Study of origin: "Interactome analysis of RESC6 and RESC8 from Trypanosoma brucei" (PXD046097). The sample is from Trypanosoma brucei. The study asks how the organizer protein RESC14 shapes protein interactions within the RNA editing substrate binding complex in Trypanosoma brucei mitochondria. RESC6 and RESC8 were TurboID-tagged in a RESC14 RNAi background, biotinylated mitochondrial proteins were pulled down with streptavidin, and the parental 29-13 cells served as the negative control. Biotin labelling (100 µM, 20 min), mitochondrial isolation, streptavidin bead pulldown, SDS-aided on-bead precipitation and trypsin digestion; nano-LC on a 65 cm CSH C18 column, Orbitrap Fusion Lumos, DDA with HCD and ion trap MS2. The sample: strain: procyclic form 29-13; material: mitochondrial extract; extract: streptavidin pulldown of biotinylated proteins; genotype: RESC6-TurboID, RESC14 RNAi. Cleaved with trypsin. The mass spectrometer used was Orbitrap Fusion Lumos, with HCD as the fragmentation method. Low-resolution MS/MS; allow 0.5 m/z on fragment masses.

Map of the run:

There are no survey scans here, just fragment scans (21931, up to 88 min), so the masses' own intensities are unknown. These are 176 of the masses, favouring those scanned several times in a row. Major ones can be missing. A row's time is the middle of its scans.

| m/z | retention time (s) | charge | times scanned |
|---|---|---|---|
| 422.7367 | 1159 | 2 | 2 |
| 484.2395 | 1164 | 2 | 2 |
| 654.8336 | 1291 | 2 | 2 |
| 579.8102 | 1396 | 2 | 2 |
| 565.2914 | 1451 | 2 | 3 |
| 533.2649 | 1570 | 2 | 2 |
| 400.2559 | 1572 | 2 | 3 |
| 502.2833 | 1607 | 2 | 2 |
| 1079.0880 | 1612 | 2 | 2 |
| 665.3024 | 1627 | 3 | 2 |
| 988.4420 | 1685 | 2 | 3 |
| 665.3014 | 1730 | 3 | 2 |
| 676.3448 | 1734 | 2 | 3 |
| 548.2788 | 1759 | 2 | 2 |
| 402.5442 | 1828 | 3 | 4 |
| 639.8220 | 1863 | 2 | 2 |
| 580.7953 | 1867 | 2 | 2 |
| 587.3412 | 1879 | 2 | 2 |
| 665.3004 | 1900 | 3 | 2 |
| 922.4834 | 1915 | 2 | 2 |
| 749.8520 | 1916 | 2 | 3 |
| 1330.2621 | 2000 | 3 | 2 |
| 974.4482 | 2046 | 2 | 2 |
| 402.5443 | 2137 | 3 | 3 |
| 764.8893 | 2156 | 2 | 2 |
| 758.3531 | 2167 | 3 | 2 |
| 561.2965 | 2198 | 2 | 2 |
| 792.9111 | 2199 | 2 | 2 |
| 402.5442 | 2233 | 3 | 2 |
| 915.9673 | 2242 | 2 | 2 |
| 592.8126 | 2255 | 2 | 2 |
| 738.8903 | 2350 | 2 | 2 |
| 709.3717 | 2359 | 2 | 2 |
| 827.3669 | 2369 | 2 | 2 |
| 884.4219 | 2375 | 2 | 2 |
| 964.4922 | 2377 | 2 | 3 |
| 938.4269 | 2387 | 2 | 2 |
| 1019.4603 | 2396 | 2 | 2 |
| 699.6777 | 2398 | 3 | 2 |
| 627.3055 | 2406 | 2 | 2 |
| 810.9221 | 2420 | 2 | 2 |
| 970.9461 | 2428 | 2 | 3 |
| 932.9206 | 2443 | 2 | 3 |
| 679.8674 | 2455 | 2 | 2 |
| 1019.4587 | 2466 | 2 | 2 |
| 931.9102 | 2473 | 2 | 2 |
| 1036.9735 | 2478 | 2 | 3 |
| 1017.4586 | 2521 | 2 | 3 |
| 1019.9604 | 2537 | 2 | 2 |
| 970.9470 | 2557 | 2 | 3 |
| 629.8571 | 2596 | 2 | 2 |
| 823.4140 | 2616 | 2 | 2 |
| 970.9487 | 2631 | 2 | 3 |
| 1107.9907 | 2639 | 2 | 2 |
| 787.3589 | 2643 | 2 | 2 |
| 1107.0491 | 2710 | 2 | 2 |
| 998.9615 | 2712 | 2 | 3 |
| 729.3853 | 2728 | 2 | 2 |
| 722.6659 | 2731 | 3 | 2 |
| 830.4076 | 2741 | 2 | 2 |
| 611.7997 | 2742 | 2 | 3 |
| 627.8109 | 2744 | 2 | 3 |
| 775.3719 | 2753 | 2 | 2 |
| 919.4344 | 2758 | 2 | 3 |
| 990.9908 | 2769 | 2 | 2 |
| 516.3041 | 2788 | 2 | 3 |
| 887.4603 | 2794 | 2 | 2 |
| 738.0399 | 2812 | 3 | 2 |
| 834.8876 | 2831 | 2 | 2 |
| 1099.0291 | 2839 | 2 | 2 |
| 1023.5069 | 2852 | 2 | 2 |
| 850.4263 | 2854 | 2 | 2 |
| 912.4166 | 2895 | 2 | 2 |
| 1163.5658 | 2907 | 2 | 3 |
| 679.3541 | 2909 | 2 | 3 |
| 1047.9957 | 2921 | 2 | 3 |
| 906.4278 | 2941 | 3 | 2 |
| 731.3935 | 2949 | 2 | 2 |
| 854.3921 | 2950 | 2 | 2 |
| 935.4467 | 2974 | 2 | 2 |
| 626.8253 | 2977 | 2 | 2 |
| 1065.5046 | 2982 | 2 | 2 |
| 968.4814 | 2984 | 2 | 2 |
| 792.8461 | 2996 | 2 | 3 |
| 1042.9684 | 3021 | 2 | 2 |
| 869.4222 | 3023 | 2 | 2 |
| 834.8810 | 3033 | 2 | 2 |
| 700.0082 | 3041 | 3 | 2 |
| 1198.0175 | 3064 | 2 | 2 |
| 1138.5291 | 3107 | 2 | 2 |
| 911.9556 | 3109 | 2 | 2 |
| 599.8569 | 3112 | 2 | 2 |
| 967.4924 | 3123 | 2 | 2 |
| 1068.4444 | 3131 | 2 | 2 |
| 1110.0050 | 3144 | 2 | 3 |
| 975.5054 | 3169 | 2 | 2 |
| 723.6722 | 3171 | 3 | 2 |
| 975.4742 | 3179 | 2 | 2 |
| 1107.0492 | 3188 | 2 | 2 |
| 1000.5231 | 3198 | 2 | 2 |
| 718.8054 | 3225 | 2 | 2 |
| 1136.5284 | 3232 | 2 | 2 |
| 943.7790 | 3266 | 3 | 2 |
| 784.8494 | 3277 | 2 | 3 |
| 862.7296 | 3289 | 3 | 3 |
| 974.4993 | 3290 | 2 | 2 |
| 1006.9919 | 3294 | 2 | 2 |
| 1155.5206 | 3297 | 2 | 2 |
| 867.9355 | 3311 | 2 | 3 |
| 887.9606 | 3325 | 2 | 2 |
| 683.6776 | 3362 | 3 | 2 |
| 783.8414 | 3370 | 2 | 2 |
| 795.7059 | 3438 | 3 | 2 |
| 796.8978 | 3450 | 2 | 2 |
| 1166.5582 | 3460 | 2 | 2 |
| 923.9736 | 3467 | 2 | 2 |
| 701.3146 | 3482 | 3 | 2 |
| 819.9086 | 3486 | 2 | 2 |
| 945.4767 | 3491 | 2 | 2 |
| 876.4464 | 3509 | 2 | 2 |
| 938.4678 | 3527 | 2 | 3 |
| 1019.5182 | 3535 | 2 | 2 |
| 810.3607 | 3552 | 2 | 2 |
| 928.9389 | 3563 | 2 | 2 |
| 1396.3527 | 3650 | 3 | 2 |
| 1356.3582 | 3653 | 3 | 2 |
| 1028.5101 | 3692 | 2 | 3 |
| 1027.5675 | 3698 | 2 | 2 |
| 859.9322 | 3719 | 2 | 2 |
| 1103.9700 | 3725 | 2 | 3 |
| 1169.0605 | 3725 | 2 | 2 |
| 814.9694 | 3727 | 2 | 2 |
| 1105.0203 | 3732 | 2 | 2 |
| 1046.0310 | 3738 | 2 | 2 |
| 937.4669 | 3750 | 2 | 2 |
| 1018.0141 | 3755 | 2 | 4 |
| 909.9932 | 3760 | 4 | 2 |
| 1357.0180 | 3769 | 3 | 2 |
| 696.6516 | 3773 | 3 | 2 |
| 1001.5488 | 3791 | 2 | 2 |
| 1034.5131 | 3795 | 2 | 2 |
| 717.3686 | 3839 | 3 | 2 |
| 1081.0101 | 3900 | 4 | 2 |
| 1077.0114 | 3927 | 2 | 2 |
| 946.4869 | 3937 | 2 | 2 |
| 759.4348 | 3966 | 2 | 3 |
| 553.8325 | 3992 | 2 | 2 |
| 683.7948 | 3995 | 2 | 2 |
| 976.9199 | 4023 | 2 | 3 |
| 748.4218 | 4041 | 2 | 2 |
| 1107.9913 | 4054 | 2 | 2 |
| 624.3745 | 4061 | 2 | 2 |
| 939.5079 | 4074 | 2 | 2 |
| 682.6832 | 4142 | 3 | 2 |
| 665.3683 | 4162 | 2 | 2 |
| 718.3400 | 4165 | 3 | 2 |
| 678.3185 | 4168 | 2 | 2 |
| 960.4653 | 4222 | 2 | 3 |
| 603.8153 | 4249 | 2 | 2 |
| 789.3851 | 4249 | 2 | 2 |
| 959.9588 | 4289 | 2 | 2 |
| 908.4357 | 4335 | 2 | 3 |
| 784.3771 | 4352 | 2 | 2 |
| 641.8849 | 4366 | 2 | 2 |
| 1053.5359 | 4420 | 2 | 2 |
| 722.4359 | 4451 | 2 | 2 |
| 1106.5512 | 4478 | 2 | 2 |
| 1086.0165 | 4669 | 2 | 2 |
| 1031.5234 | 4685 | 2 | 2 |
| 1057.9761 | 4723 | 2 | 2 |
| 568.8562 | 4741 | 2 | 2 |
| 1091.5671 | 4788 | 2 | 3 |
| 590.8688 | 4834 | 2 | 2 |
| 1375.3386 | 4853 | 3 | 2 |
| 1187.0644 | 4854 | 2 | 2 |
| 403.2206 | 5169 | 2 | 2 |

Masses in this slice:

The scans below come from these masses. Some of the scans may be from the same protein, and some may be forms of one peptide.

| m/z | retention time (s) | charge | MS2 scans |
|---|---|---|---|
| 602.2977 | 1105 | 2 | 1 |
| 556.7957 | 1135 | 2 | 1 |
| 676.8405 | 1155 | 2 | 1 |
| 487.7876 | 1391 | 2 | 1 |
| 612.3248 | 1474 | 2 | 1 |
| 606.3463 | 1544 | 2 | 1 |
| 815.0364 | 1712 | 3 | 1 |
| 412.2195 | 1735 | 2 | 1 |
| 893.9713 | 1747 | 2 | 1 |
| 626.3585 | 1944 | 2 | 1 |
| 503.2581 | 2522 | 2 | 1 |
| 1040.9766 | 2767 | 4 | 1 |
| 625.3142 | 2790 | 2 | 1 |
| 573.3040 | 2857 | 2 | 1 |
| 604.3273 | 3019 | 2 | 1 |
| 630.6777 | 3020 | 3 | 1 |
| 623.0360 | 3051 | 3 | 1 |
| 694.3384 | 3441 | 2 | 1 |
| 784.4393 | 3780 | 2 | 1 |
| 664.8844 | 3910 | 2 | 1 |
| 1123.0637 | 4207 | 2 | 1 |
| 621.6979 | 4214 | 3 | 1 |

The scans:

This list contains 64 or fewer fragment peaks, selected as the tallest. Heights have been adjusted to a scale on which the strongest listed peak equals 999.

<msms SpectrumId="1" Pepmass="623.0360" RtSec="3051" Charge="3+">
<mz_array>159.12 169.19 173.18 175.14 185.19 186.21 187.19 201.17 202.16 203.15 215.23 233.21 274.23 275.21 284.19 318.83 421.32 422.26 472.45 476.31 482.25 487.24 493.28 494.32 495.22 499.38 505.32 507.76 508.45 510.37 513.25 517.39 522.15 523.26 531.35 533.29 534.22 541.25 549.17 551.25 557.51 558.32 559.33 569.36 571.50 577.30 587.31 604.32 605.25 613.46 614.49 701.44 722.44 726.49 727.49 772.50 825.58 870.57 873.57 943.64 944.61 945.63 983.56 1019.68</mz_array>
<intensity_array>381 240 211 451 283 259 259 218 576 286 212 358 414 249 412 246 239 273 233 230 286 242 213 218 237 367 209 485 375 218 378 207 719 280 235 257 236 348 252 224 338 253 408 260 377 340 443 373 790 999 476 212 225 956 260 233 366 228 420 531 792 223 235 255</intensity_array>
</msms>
Peptide candidates:
1. KGDVVHVLGHVLPLEVR, very high, 99%
Annotated peaks:
175.14 → y1
274.23 → y2
202.16 → y3^2
613.46 → y5
726.49 → y6
825.58 → y7
1019.68 → y9
510.37 → y9^2
499.38 → b5
318.83 → b6^2
522.15 → b10^2
571.50 → b11^2
169.19 → b2-NH3
482.25 → y8^2 or b5-NH3
614.49 → y5 13C
727.49 → y6 13C

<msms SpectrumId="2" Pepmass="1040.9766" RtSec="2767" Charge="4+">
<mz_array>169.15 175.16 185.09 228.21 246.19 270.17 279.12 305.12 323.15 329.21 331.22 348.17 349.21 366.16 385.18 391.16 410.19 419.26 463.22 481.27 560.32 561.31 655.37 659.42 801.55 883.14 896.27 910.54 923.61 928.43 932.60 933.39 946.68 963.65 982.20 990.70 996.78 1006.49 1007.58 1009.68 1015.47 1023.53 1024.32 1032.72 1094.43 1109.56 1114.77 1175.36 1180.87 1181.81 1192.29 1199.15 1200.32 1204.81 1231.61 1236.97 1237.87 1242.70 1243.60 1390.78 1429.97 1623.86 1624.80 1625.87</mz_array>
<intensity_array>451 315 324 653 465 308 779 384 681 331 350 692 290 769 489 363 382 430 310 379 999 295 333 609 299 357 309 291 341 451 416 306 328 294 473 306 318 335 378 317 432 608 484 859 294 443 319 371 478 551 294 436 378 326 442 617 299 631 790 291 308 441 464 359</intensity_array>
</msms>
Peptide candidates: unidentified

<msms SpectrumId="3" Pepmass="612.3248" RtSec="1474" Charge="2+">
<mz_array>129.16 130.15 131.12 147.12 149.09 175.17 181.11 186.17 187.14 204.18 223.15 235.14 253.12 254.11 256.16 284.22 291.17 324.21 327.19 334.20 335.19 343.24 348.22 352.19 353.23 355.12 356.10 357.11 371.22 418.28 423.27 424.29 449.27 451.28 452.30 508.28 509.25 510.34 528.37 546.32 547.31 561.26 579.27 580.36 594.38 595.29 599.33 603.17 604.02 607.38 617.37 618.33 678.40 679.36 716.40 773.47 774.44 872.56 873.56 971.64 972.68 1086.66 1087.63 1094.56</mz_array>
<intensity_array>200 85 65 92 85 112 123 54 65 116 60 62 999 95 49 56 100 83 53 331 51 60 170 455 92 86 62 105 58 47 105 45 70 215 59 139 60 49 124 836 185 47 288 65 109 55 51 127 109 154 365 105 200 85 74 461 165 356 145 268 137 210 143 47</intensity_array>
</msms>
Peptide candidates:
1. HDVVGVAPTGSGK, very high, 99%
Annotated peaks:
147.12 → y1
204.18 → y2
291.17 → y3
348.22 → y4
449.27 → y5
546.32 → y6
617.37 → y7
716.40 → y8
773.47 → y9
872.56 → y10
971.64 → y11
1086.66 → y12
253.12 → b2
352.19 → b3
451.28 → b4
508.28 → b5
607.38 → b6
678.40 → b7
129.16 → y1-H2O
186.17 → y2-H2O
187.14 → y2-NH3
528.37 → y6-H2O
599.33 → y7-H2O
235.14 → b2-H2O
334.20 → b3-H2O
324.21 → a3
423.27 → a4
603.17 → precursor-H2O^2
353.23 → b3 13C
452.30 → b4 13C
509.25 → b5 13C
547.31 → y6 13C
618.33 → y7 13C
679.36 → b7 13C
774.44 → y9 13C
873.56 → y10 13C
972.68 → y11 13C
1087.63 → y12 13C

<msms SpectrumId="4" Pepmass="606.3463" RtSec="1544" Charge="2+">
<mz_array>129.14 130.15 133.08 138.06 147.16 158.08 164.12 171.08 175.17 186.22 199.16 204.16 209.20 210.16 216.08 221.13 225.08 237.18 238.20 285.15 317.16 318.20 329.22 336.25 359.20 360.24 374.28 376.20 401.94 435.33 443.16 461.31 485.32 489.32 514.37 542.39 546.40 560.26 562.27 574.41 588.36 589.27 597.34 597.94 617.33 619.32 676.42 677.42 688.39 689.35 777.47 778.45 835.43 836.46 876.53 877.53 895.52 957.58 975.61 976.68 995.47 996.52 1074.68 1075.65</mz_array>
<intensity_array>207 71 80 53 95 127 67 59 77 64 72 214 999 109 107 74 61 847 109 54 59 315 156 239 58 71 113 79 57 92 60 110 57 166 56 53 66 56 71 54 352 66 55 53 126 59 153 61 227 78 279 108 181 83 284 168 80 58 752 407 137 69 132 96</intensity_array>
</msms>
Peptide candidates:
1. HVVVTGGTSGIGK, high, 90%
Annotated peaks:
147.16 → y1
204.16 → y2
317.16 → y3
374.28 → y4
461.31 → y5
562.27 → y6
619.32 → y7
676.42 → y8
777.47 → y9
876.53 → y10
975.61 → y11
1074.68 → y12
237.18 → b2
336.25 → b3
435.33 → b4
895.52 → b10
129.14 → y1-H2O
186.22 → y2-H2O
957.58 → y11-H2O
318.20 → b3-H2O
209.20 → a2
597.34 → precursor-H2O^2
677.42 → y8 13C
778.45 → y9 13C
976.68 → y11 13C
1075.65 → y12 13C

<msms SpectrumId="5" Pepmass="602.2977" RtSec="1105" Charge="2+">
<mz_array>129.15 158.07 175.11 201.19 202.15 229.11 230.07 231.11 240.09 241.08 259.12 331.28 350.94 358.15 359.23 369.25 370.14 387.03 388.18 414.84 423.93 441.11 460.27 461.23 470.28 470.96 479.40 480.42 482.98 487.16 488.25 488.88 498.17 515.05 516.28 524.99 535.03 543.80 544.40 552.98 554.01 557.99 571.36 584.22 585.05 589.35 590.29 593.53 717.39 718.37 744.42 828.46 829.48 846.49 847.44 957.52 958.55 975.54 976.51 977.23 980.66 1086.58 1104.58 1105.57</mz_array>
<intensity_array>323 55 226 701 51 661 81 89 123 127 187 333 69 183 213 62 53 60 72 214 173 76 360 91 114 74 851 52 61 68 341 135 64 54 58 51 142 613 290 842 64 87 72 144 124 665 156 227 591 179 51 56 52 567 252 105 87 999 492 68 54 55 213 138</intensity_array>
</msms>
Peptide candidates:
1. VEEEKEEGVR, very high, 99%
Annotated peaks:
175.11 → y1
331.28 → y3
460.27 → y4
589.35 → y5
717.39 → y6
359.23 → y6^2
846.49 → y7
423.93 → y7^2
975.54 → y8
488.25 → y8^2
1104.58 → y9
552.98 → y9^2
229.11 → b2
358.15 → b3
487.16 → b4
744.42 → b6
158.07 → y1-NH3
571.36 → y5-H2O
828.46 → y7-H2O
414.84 → y7-H2O^2
957.52 → y8-H2O
1086.58 → y9-H2O
201.19 → a2
593.53 → precursor-H2O^2
461.23 → y4 13C
590.29 → y5 13C
718.37 → y6 13C
847.44 → y7 13C
976.51 → y8 13C
1105.57 → y9 13C

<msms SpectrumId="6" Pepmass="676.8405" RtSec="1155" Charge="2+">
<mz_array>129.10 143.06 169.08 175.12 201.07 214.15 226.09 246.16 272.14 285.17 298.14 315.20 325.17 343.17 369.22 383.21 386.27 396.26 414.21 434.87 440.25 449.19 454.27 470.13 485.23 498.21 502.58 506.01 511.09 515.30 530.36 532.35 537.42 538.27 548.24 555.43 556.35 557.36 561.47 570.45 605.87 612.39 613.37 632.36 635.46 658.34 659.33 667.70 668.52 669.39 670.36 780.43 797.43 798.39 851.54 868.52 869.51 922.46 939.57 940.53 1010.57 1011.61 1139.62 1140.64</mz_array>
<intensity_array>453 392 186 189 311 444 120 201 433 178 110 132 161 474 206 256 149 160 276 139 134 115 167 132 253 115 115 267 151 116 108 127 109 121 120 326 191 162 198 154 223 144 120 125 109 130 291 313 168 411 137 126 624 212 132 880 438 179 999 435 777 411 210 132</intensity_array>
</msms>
Peptide candidates:
1. AAAEAAAQNTAHAR, very high, 99%
Annotated peaks:
175.12 → y1
246.16 → y2
383.21 → y3
454.27 → y4
555.43 → y5
669.39 → y6
797.43 → y7
868.52 → y8
434.87 → y8^2
939.57 → y9
1010.57 → y10
506.01 → y10^2
1139.62 → y11
570.45 → y11^2
605.87 → y12^2
143.06 → b2
214.15 → b3
343.17 → b4
414.21 → b5
485.23 → b6
922.46 → y9-NH3
325.17 → b4-H2O
396.26 → b5-H2O
315.20 → a4
386.27 → a5
538.27 → b7-H2O or y5-NH3
780.43 → b9-H2O or y7-NH3
667.70 → precursor-H2O^2
670.36 → y6 13C
869.51 → y8 13C
940.53 → y9 13C
1011.61 → y10 13C
1140.64 → y11 13C

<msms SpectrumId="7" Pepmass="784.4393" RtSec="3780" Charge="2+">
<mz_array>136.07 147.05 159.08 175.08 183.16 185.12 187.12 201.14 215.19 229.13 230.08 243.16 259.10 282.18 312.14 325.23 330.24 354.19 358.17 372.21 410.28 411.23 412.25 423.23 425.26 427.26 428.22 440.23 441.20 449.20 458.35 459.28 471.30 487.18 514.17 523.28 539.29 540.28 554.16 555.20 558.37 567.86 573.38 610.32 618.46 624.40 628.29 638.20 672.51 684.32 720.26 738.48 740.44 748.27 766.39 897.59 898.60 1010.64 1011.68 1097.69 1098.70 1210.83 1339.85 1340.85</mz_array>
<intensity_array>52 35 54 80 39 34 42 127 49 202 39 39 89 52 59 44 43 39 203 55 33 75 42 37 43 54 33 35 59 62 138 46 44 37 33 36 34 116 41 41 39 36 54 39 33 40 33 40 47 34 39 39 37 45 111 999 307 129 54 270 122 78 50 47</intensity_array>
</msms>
Peptide candidates:
1. VEELSLPQVDALVR, very high, 99%
Annotated peaks:
175.08 → y1
458.35 → y4
573.38 → y5
672.51 → y6
897.59 → y8
1010.64 → y9
1097.69 → y10
1210.83 → y11
1339.85 → y12
229.13 → b2
358.17 → b3
471.30 → b4
558.37 → b5
540.28 → b5-H2O
201.14 → a2
330.24 → a3
740.44 → a7
459.28 → y4 13C
898.60 → y8 13C
1011.68 → y9 13C
1098.70 → y10 13C
1340.85 → y12 13C

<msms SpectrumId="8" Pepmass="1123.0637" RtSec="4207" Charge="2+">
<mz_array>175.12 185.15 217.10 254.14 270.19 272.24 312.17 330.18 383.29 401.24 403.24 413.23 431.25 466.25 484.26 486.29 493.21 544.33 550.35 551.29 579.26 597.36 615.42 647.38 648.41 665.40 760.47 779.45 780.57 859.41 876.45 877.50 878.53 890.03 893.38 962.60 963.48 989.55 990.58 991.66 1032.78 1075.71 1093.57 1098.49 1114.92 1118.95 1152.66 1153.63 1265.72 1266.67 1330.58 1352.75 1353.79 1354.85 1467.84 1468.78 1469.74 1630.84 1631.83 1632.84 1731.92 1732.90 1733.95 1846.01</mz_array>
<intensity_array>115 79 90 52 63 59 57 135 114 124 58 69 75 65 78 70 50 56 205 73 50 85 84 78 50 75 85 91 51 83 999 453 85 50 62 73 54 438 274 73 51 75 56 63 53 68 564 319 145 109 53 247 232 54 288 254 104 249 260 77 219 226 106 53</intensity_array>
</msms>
Peptide candidates: unknown

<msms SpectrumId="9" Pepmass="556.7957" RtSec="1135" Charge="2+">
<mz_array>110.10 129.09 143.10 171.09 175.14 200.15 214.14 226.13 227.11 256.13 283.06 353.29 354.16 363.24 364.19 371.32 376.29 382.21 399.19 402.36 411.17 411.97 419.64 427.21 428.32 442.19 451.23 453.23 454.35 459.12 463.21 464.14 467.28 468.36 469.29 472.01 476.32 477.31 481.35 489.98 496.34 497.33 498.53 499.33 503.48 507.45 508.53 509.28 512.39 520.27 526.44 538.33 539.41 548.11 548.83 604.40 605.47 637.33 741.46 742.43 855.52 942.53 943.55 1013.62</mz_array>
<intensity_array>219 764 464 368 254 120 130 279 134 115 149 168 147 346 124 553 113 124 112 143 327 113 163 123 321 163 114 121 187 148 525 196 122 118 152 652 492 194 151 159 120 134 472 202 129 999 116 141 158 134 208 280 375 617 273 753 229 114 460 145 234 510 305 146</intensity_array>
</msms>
Peptide candidates:
1. VASNHQLSTR, very high, 99%
Annotated peaks:
175.14 → y1
363.24 → y3
476.32 → y4
604.40 → y5
741.46 → y6
371.32 → y6^2
855.52 → y7
428.32 → y7^2
942.53 → y8
472.01 → y8^2
1013.62 → y9
507.45 → y9^2
171.09 → b2
509.28 → b5
637.33 → b6
143.10 → a2
548.11 → precursor-H2O^2
110.10 → Imm-H
364.19 → y3 13C
477.31 → y4 13C
605.47 → y5 13C
742.43 → y6 13C
943.55 → y8 13C

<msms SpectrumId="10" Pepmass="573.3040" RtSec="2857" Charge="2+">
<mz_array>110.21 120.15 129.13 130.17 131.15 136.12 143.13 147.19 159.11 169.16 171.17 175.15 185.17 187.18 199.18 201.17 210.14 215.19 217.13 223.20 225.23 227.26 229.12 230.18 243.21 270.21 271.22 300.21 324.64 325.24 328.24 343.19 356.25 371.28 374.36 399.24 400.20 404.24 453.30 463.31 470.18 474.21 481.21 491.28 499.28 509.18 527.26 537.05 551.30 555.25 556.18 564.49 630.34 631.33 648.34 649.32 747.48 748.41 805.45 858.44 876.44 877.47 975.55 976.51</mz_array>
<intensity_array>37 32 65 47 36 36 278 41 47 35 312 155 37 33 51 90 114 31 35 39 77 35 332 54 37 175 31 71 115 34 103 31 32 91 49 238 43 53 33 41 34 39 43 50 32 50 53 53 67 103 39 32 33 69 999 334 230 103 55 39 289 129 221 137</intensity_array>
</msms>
Peptide candidates:
1. AVVEVPFGGDR, very high, 99%
Annotated peaks:
175.15 → y1
404.24 → y4
551.30 → y5
648.34 → y6
324.64 → y6^2
747.48 → y7
374.36 → y7^2
876.44 → y8
975.55 → y9
171.17 → b2
270.21 → b3
399.24 → b4
630.34 → y6-H2O
631.33 → y6-NH3
858.44 → y8-H2O
143.13 → a2
371.28 → a4
120.15 → Imm-F
400.20 → b4 13C
649.32 → y6 13C
748.41 → y7 13C
877.47 → y8 13C
976.51 → y9 13C

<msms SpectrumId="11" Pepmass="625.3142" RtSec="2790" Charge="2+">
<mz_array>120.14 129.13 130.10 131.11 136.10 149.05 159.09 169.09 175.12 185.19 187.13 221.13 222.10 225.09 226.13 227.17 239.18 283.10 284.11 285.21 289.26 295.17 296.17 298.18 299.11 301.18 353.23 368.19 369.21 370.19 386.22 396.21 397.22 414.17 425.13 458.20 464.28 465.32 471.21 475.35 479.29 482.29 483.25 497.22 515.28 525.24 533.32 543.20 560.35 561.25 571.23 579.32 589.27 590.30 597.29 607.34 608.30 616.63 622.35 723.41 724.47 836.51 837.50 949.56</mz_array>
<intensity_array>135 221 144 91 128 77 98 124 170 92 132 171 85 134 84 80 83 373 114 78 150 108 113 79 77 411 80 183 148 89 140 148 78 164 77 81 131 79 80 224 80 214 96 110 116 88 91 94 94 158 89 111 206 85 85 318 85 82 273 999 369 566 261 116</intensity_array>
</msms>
Peptide candidates:
1. EGNLITFGENR, very high, 99%
Annotated peaks:
175.12 → y1
289.26 → y2
622.35 → y5
723.41 → y6
836.51 → y7
949.56 → y8
187.13 → b2
301.18 → b3
414.17 → b4
169.09 → b2-H2O
283.10 → b3-H2O
396.21 → b4-H2O
159.09 → a2
386.22 → a4
475.35 → y4 or y8^2
616.63 → precursor-H2O^2
120.14 → Imm-F
724.47 → y6 13C
837.50 → y7 13C

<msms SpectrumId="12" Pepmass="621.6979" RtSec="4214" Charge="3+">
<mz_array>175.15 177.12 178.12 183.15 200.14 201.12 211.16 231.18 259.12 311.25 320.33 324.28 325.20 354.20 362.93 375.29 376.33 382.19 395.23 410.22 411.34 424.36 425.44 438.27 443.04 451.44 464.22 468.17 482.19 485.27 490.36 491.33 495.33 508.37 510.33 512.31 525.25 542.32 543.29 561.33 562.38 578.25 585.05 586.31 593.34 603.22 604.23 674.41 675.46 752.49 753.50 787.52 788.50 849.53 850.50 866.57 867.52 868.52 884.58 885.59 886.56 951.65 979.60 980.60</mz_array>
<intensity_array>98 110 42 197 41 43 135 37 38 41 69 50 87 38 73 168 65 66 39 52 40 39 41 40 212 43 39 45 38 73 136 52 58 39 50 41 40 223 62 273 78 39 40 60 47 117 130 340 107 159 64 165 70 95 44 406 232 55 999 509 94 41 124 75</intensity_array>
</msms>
Peptide candidates: unassigned

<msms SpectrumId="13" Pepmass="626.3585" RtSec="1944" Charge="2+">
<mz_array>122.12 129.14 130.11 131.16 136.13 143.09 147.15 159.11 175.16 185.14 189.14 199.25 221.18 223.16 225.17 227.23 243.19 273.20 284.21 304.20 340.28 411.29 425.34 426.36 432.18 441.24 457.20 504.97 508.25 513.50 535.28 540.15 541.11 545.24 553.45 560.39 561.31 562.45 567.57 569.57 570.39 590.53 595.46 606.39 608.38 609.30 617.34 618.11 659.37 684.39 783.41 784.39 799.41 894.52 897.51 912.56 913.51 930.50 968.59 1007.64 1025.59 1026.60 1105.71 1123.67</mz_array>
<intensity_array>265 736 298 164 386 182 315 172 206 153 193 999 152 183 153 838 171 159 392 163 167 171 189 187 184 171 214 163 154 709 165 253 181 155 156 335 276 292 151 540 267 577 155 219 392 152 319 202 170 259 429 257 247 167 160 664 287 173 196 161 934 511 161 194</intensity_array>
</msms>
Peptide candidates:
1. LLLEVDREHK, very high, 99%
Annotated peaks:
147.15 → y1
284.21 → y2
684.39 → y5
783.41 → y6
912.56 → y7
1025.59 → y8
513.50 → y8^2
227.23 → b2
340.28 → b3
968.59 → b8
1105.71 → b9
553.45 → b9^2
129.14 → y1-H2O
894.52 → y7-H2O
199.25 → a2
617.34 → precursor-H2O^2
784.39 → y6 13C
913.51 → y7 13C
1026.60 → y8 13C

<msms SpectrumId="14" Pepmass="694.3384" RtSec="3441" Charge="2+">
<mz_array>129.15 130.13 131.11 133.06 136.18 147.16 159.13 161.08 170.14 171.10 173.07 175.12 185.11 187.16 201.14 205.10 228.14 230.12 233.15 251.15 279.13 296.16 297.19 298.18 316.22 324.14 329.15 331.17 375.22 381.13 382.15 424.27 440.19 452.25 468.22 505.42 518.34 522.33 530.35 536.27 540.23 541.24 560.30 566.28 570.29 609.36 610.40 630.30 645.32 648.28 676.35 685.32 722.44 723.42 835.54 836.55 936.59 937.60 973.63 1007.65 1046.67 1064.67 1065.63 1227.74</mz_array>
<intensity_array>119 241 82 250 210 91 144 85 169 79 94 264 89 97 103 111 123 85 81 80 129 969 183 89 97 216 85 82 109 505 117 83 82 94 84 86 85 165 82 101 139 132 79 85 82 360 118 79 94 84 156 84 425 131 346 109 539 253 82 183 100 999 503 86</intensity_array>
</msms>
Peptide candidates:
1. C[Carbamidomethyl]YGATLLSFAER, very high, 99%
Annotated peaks:
175.12 → y1
375.22 → y3
522.33 → y4
609.36 → y5
722.44 → y6
835.54 → y7
936.59 → y8
1007.65 → y9
1064.67 → y10
1227.74 → y11
324.14 → b2
381.13 → b3
452.25 → b4
648.28 → b6-H2O
133.06 → a1
296.16 → a2
424.27 → a4
685.32 → precursor-H2O^2
136.18 → Imm-Y
382.15 → b3 13C
610.40 → y5 13C
723.42 → y6 13C
836.55 → y7 13C
937.60 → y8 13C
1065.63 → y10 13C

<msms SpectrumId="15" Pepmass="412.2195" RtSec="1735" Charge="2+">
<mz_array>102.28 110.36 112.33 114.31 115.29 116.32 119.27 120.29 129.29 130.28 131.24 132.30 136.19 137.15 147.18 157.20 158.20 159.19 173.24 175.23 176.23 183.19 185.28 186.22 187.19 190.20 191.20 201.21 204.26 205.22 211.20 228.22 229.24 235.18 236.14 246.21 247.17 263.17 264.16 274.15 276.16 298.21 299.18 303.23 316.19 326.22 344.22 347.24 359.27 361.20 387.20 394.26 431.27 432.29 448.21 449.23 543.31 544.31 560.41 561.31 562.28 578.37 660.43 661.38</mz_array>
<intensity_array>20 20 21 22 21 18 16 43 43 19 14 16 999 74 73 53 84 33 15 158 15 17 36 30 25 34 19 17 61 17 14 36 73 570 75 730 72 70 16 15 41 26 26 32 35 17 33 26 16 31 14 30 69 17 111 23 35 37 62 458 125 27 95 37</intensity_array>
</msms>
Peptide candidates:
1. SSAFGAVGK, very high, 98%
Annotated peaks:
204.26 → y2
303.23 → y3
431.27 → y5
578.37 → y6
175.23 → b2
246.21 → b3
129.29 → y1-H2O
560.41 → y6-H2O
157.20 → b2-H2O
158.20 → b2-NH3
228.22 → b3-H2O
660.43 → b8-NH3
120.29 → Imm-F
661.38 → b8-NH3 13C

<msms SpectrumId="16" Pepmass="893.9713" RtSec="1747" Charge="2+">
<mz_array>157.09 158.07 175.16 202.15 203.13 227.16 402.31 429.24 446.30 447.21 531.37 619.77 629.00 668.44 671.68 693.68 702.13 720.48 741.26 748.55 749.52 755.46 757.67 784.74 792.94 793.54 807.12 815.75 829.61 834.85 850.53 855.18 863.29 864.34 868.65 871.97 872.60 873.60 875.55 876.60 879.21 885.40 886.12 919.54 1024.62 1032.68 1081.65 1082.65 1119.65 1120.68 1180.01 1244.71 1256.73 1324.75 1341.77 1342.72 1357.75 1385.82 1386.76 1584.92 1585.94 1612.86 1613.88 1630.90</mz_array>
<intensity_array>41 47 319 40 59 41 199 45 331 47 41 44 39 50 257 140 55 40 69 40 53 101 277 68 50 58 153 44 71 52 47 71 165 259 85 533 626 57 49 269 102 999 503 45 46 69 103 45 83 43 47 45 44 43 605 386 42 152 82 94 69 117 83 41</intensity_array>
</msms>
Peptide candidates:
1. TTSRPYGGVLSHEQVR, high, 90%
Annotated peaks:
402.31 → y3
531.37 → y4
668.44 → y5
755.46 → y6
868.65 → y7
1024.62 → y9
1081.65 → y10
1244.71 → y11
1341.77 → y12
671.68 → y12^2
749.52 → y13^2
1584.92 → y14
792.94 → y14^2
203.13 → b2
446.30 → b4
919.54 → b9
1032.68 → b10
1119.65 → b11
1256.73 → b12
1385.82 → b13
693.68 → b13^2
757.67 → b14^2
1612.86 → b15
807.12 → b15^2
157.09 → y1-H2O
158.07 → y1-NH3
850.53 → y7-H2O
1324.75 → y12-NH3
429.24 → b4-NH3
1357.75 → a13
175.16 → y1 or a2
885.40 → precursor-H2O^2
447.21 → b4 13C
1082.65 → y10 13C
1120.68 → b11 13C
1342.72 → y12 13C
1386.76 → b13 13C
1585.94 → y14 13C
1613.88 → b15 13C

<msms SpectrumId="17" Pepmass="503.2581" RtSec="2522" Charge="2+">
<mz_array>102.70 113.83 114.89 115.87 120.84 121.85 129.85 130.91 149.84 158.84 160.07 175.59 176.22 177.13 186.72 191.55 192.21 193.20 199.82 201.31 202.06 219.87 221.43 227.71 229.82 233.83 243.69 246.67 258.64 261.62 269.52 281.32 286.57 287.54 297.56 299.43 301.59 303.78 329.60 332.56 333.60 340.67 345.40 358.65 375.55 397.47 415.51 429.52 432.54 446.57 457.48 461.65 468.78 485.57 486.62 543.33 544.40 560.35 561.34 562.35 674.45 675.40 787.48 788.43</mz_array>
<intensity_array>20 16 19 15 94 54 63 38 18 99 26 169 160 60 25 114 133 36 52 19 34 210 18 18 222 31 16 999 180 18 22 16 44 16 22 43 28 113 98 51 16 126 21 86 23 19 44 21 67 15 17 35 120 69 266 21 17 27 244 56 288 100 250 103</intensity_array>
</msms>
Peptide candidates: unknown

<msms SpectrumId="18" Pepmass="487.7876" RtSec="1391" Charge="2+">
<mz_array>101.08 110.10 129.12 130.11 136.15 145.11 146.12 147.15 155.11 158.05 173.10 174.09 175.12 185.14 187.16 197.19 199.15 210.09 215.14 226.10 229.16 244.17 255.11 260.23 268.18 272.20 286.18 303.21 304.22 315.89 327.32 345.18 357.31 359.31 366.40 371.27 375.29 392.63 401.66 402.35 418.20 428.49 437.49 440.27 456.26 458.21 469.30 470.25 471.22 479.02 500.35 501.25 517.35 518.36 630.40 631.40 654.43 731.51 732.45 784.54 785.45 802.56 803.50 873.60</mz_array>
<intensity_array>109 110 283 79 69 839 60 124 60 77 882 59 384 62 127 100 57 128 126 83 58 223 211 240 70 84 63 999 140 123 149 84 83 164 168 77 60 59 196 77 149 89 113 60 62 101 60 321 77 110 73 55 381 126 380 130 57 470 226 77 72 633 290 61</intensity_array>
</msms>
Peptide candidates:
1. TAATLVDKR, very high, 99%
Annotated peaks:
175.12 → y1
303.21 → y2
418.20 → y3
517.35 → y4
630.40 → y5
315.89 → y5^2
731.51 → y6
366.40 → y6^2
802.56 → y7
401.66 → y7^2
873.60 → y8
437.49 → y8^2
173.10 → b2
244.17 → b3
345.18 → b4
458.21 → b5
158.05 → y1-NH3
286.18 → y2-NH3
500.35 → y4-NH3
784.54 → y7-H2O
155.11 → b2-H2O
226.10 → b3-H2O
440.27 → b5-H2O
654.43 → b7-H2O
145.11 → a2
479.02 → precursor-H2O^2
518.36 → y4 13C
631.40 → y5 13C
732.45 → y6 13C
803.50 → y7 13C

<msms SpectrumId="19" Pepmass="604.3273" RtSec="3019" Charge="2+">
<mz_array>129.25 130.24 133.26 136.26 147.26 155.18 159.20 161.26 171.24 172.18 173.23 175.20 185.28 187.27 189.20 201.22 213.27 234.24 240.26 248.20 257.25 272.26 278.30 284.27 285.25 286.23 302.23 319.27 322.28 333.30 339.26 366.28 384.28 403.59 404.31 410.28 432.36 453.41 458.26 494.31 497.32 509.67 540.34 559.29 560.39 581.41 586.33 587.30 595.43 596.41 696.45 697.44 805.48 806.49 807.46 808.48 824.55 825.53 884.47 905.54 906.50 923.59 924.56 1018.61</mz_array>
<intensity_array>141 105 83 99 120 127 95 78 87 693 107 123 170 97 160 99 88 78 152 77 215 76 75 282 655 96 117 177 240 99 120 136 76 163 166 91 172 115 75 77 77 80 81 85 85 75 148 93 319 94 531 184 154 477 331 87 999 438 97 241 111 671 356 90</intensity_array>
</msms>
Peptide candidates:
1. GNIVQTYLSGR, very high, 99%
Annotated peaks:
175.20 → y1
319.27 → y3
432.36 → y4
696.45 → y6
824.55 → y7
923.59 → y8
172.18 → b2
285.25 → b3
384.28 → b4
302.23 → y3-NH3
905.54 → y8-H2O
1018.61 → y9-H2O
155.18 → b2-NH3
366.28 → b4-H2O
494.31 → b5-H2O
257.25 → a3
136.26 → Imm-Y
697.44 → y6 13C
825.53 → y7 13C
906.50 → y8-H2O 13C
924.56 → y8 13C

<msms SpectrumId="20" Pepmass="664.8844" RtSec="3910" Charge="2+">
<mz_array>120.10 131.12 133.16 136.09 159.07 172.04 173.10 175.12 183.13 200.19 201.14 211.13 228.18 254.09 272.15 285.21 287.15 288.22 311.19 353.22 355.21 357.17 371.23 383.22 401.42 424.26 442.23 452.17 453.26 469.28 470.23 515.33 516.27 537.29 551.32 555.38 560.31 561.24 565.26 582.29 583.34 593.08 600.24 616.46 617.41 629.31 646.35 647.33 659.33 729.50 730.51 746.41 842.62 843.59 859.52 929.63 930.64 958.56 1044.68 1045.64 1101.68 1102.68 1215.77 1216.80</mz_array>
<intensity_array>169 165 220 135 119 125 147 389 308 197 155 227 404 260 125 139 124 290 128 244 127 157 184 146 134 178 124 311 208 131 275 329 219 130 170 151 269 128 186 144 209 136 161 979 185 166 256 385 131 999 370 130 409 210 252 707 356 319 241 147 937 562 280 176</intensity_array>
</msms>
Peptide candidates:
1. LNGDSLLTNILR, very high, 99%
Annotated peaks:
175.12 → y1
288.22 → y2
401.42 → y3
515.33 → y4
616.46 → y5
729.50 → y6
842.62 → y7
929.63 → y8
1044.68 → y9
1101.68 → y10
551.32 → y10^2
1215.77 → y11
228.18 → b2
285.21 → b3
600.24 → b6
211.13 → b2-NH3
383.22 → b4-NH3
469.28 → b5-H2O
470.23 → b5-NH3
582.29 → b6-H2O
583.34 → b6-NH3
200.19 → a2
617.41 → y5 13C
730.51 → y6 13C
843.59 → y7 13C
930.64 → y8 13C
1045.64 → y9 13C
1102.68 → y10 13C
1216.80 → y11 13C

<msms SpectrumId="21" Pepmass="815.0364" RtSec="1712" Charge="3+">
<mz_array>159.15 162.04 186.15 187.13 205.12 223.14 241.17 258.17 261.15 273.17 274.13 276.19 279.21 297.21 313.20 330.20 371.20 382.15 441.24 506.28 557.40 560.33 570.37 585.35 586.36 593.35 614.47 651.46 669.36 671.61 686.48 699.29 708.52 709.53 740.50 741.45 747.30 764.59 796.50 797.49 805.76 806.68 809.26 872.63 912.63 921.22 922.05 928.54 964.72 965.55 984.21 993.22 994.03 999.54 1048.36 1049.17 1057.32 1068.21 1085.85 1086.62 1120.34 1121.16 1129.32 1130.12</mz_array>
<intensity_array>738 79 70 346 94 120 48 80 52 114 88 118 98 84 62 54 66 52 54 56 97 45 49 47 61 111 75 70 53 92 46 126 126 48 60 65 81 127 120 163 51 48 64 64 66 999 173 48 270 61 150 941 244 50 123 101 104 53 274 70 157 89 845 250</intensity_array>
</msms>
Peptide candidates:
1. SVSGQGSPTDADRGEASTFSTEEK, very high, 99%
Annotated peaks:
276.19 → y2
506.28 → y4
593.35 → y5
297.21 → y5^2
740.50 → y6
928.54 → y8
999.54 → y9
671.61 → y12^2
764.59 → y14^2
872.63 → y16^2
921.22 → y17^2
614.47 → y17^3
964.72 → y18^2
993.22 → y19^2
1057.32 → y20^2
1085.85 → y21^2
1129.32 → y22^2
187.13 → b2
258.17 → y2-H2O
984.21 → y19-H2O^2
313.20 → b4-H2O
441.24 → b5-H2O
585.35 → b7-H2O
586.36 → b7-NH3
159.15 → a2
809.26 → precursor-H2O^3

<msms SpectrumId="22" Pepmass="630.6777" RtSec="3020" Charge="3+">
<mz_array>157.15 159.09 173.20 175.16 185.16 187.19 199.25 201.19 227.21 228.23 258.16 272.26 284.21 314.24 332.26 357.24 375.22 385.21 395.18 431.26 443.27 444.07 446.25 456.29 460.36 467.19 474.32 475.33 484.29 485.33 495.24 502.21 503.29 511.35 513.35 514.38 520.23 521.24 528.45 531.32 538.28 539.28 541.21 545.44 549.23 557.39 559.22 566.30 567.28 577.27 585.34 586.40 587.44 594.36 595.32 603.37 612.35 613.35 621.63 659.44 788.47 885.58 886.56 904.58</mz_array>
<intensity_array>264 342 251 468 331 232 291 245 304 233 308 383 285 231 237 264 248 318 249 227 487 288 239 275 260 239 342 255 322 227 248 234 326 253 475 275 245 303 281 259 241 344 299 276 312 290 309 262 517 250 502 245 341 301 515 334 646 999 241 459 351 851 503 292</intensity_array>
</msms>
Peptide candidates:
1. SPFKPSFLTPENAVTVR, very high, 99%
Annotated peaks:
175.16 → y1
375.22 → y3
474.32 → y4
545.44 → y5
659.44 → y6
788.47 → y7
885.58 → y8
443.27 → y8^2
185.16 → b2
332.26 → b3
460.36 → b4
557.39 → b5
904.58 → b8
503.29 → b9^2
357.24 → y3-H2O
456.29 → y4-H2O
314.24 → b3-H2O
157.15 → a2 or y1-H2O
886.56 → y8 13C

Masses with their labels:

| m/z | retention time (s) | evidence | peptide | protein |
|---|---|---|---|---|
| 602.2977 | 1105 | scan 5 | VEEEKEEGVR | Tb06.4M18.550 |
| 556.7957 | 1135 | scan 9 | VASNHQLSTR | Uncharacterized protein (Q38F80) |
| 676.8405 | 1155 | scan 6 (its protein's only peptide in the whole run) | AAAEAAAQNTAHAR | Tb08.11J15.490 (rests on one peptide) |
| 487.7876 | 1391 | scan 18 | TAATLVDKR | Plasma membrane ATPase (Q388Z3) |
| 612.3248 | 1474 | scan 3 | HDVVGVAPTGSGK | Tb08.10J17.450 |
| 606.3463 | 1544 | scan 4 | HVVVTGGTSGIGK | Tb08.11J15.120 |
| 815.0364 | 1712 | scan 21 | SVSGQGSPTDADRGEASTFSTEEK | Tb08.10J17.450 |
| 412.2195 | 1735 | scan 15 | SSAFGAVGK | Glycosomal membrane protein, putative (Q383C6) |
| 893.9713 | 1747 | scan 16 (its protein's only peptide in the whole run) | TTSRPYGGVLSHEQVR | 60S ribosomal protein L34, putative (Q383V6) (rests on one peptide) |
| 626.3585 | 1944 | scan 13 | LLLEVDREHK | Tb08.10J17.450 |
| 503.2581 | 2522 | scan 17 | no label | - |
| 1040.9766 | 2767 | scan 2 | no label | - |
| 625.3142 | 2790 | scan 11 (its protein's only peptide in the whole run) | EGNLITFGENR | Tb08.10K10.390 (rests on one peptide) |
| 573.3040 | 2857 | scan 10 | AVVEVPFGGDR | Archaic translocase outer mitochondrial membrane 40 (Q38E31) |
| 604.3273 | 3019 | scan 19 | GNIVQTYLSGR | Tb08.11J15.120 |
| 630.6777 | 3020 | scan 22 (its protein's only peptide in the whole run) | SPFKPSFLTPENAVTVR | Tb05.6E7.870 (rests on one peptide) |
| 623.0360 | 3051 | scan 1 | KGDVVHVLGHVLPLEVR | Tb06.4M18.550 |
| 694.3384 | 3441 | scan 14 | C[Carbamidomethyl]YGATLLSFAER | Tb06.4M18.550 |
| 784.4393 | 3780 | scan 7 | VEELSLPQVDALVR | Uncharacterized protein (Q38F80) |
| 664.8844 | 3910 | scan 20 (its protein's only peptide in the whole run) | LNGDSLLTNILR | Nodulin-like domain-containing protein (Q385G4) (rests on one peptide) |
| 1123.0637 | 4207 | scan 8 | no label | - |
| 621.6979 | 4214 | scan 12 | no label | - |

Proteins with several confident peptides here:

- Scans 1, 5 and 14: 3 peptides of Uncharacterized protein (Tb06.4M18.550, Q584T7). These scans cover residues 108-117, 227-238 and 242-258 of its 287 residues.
- Scans 3, 13 and 21: 3 peptides of RNA helicase (Tb08.10J17.450, Q581A3). These scans cover residues 217-240, 313-325 and 504-513 of its 745 residues.
- Scans 4 and 19: 2 peptides of Short-chain dehydrogenase, putative (Tb08.11J15.120, Q57YP3). These scans cover residues 146-158 and 289-299 of its 498 residues.
- Scans 7 and 9: 2 peptides of Uncharacterized protein (Tb09.160.3220, Q38F80). These scans cover residues 390-399 and 1252-1265 of its 1345 residues.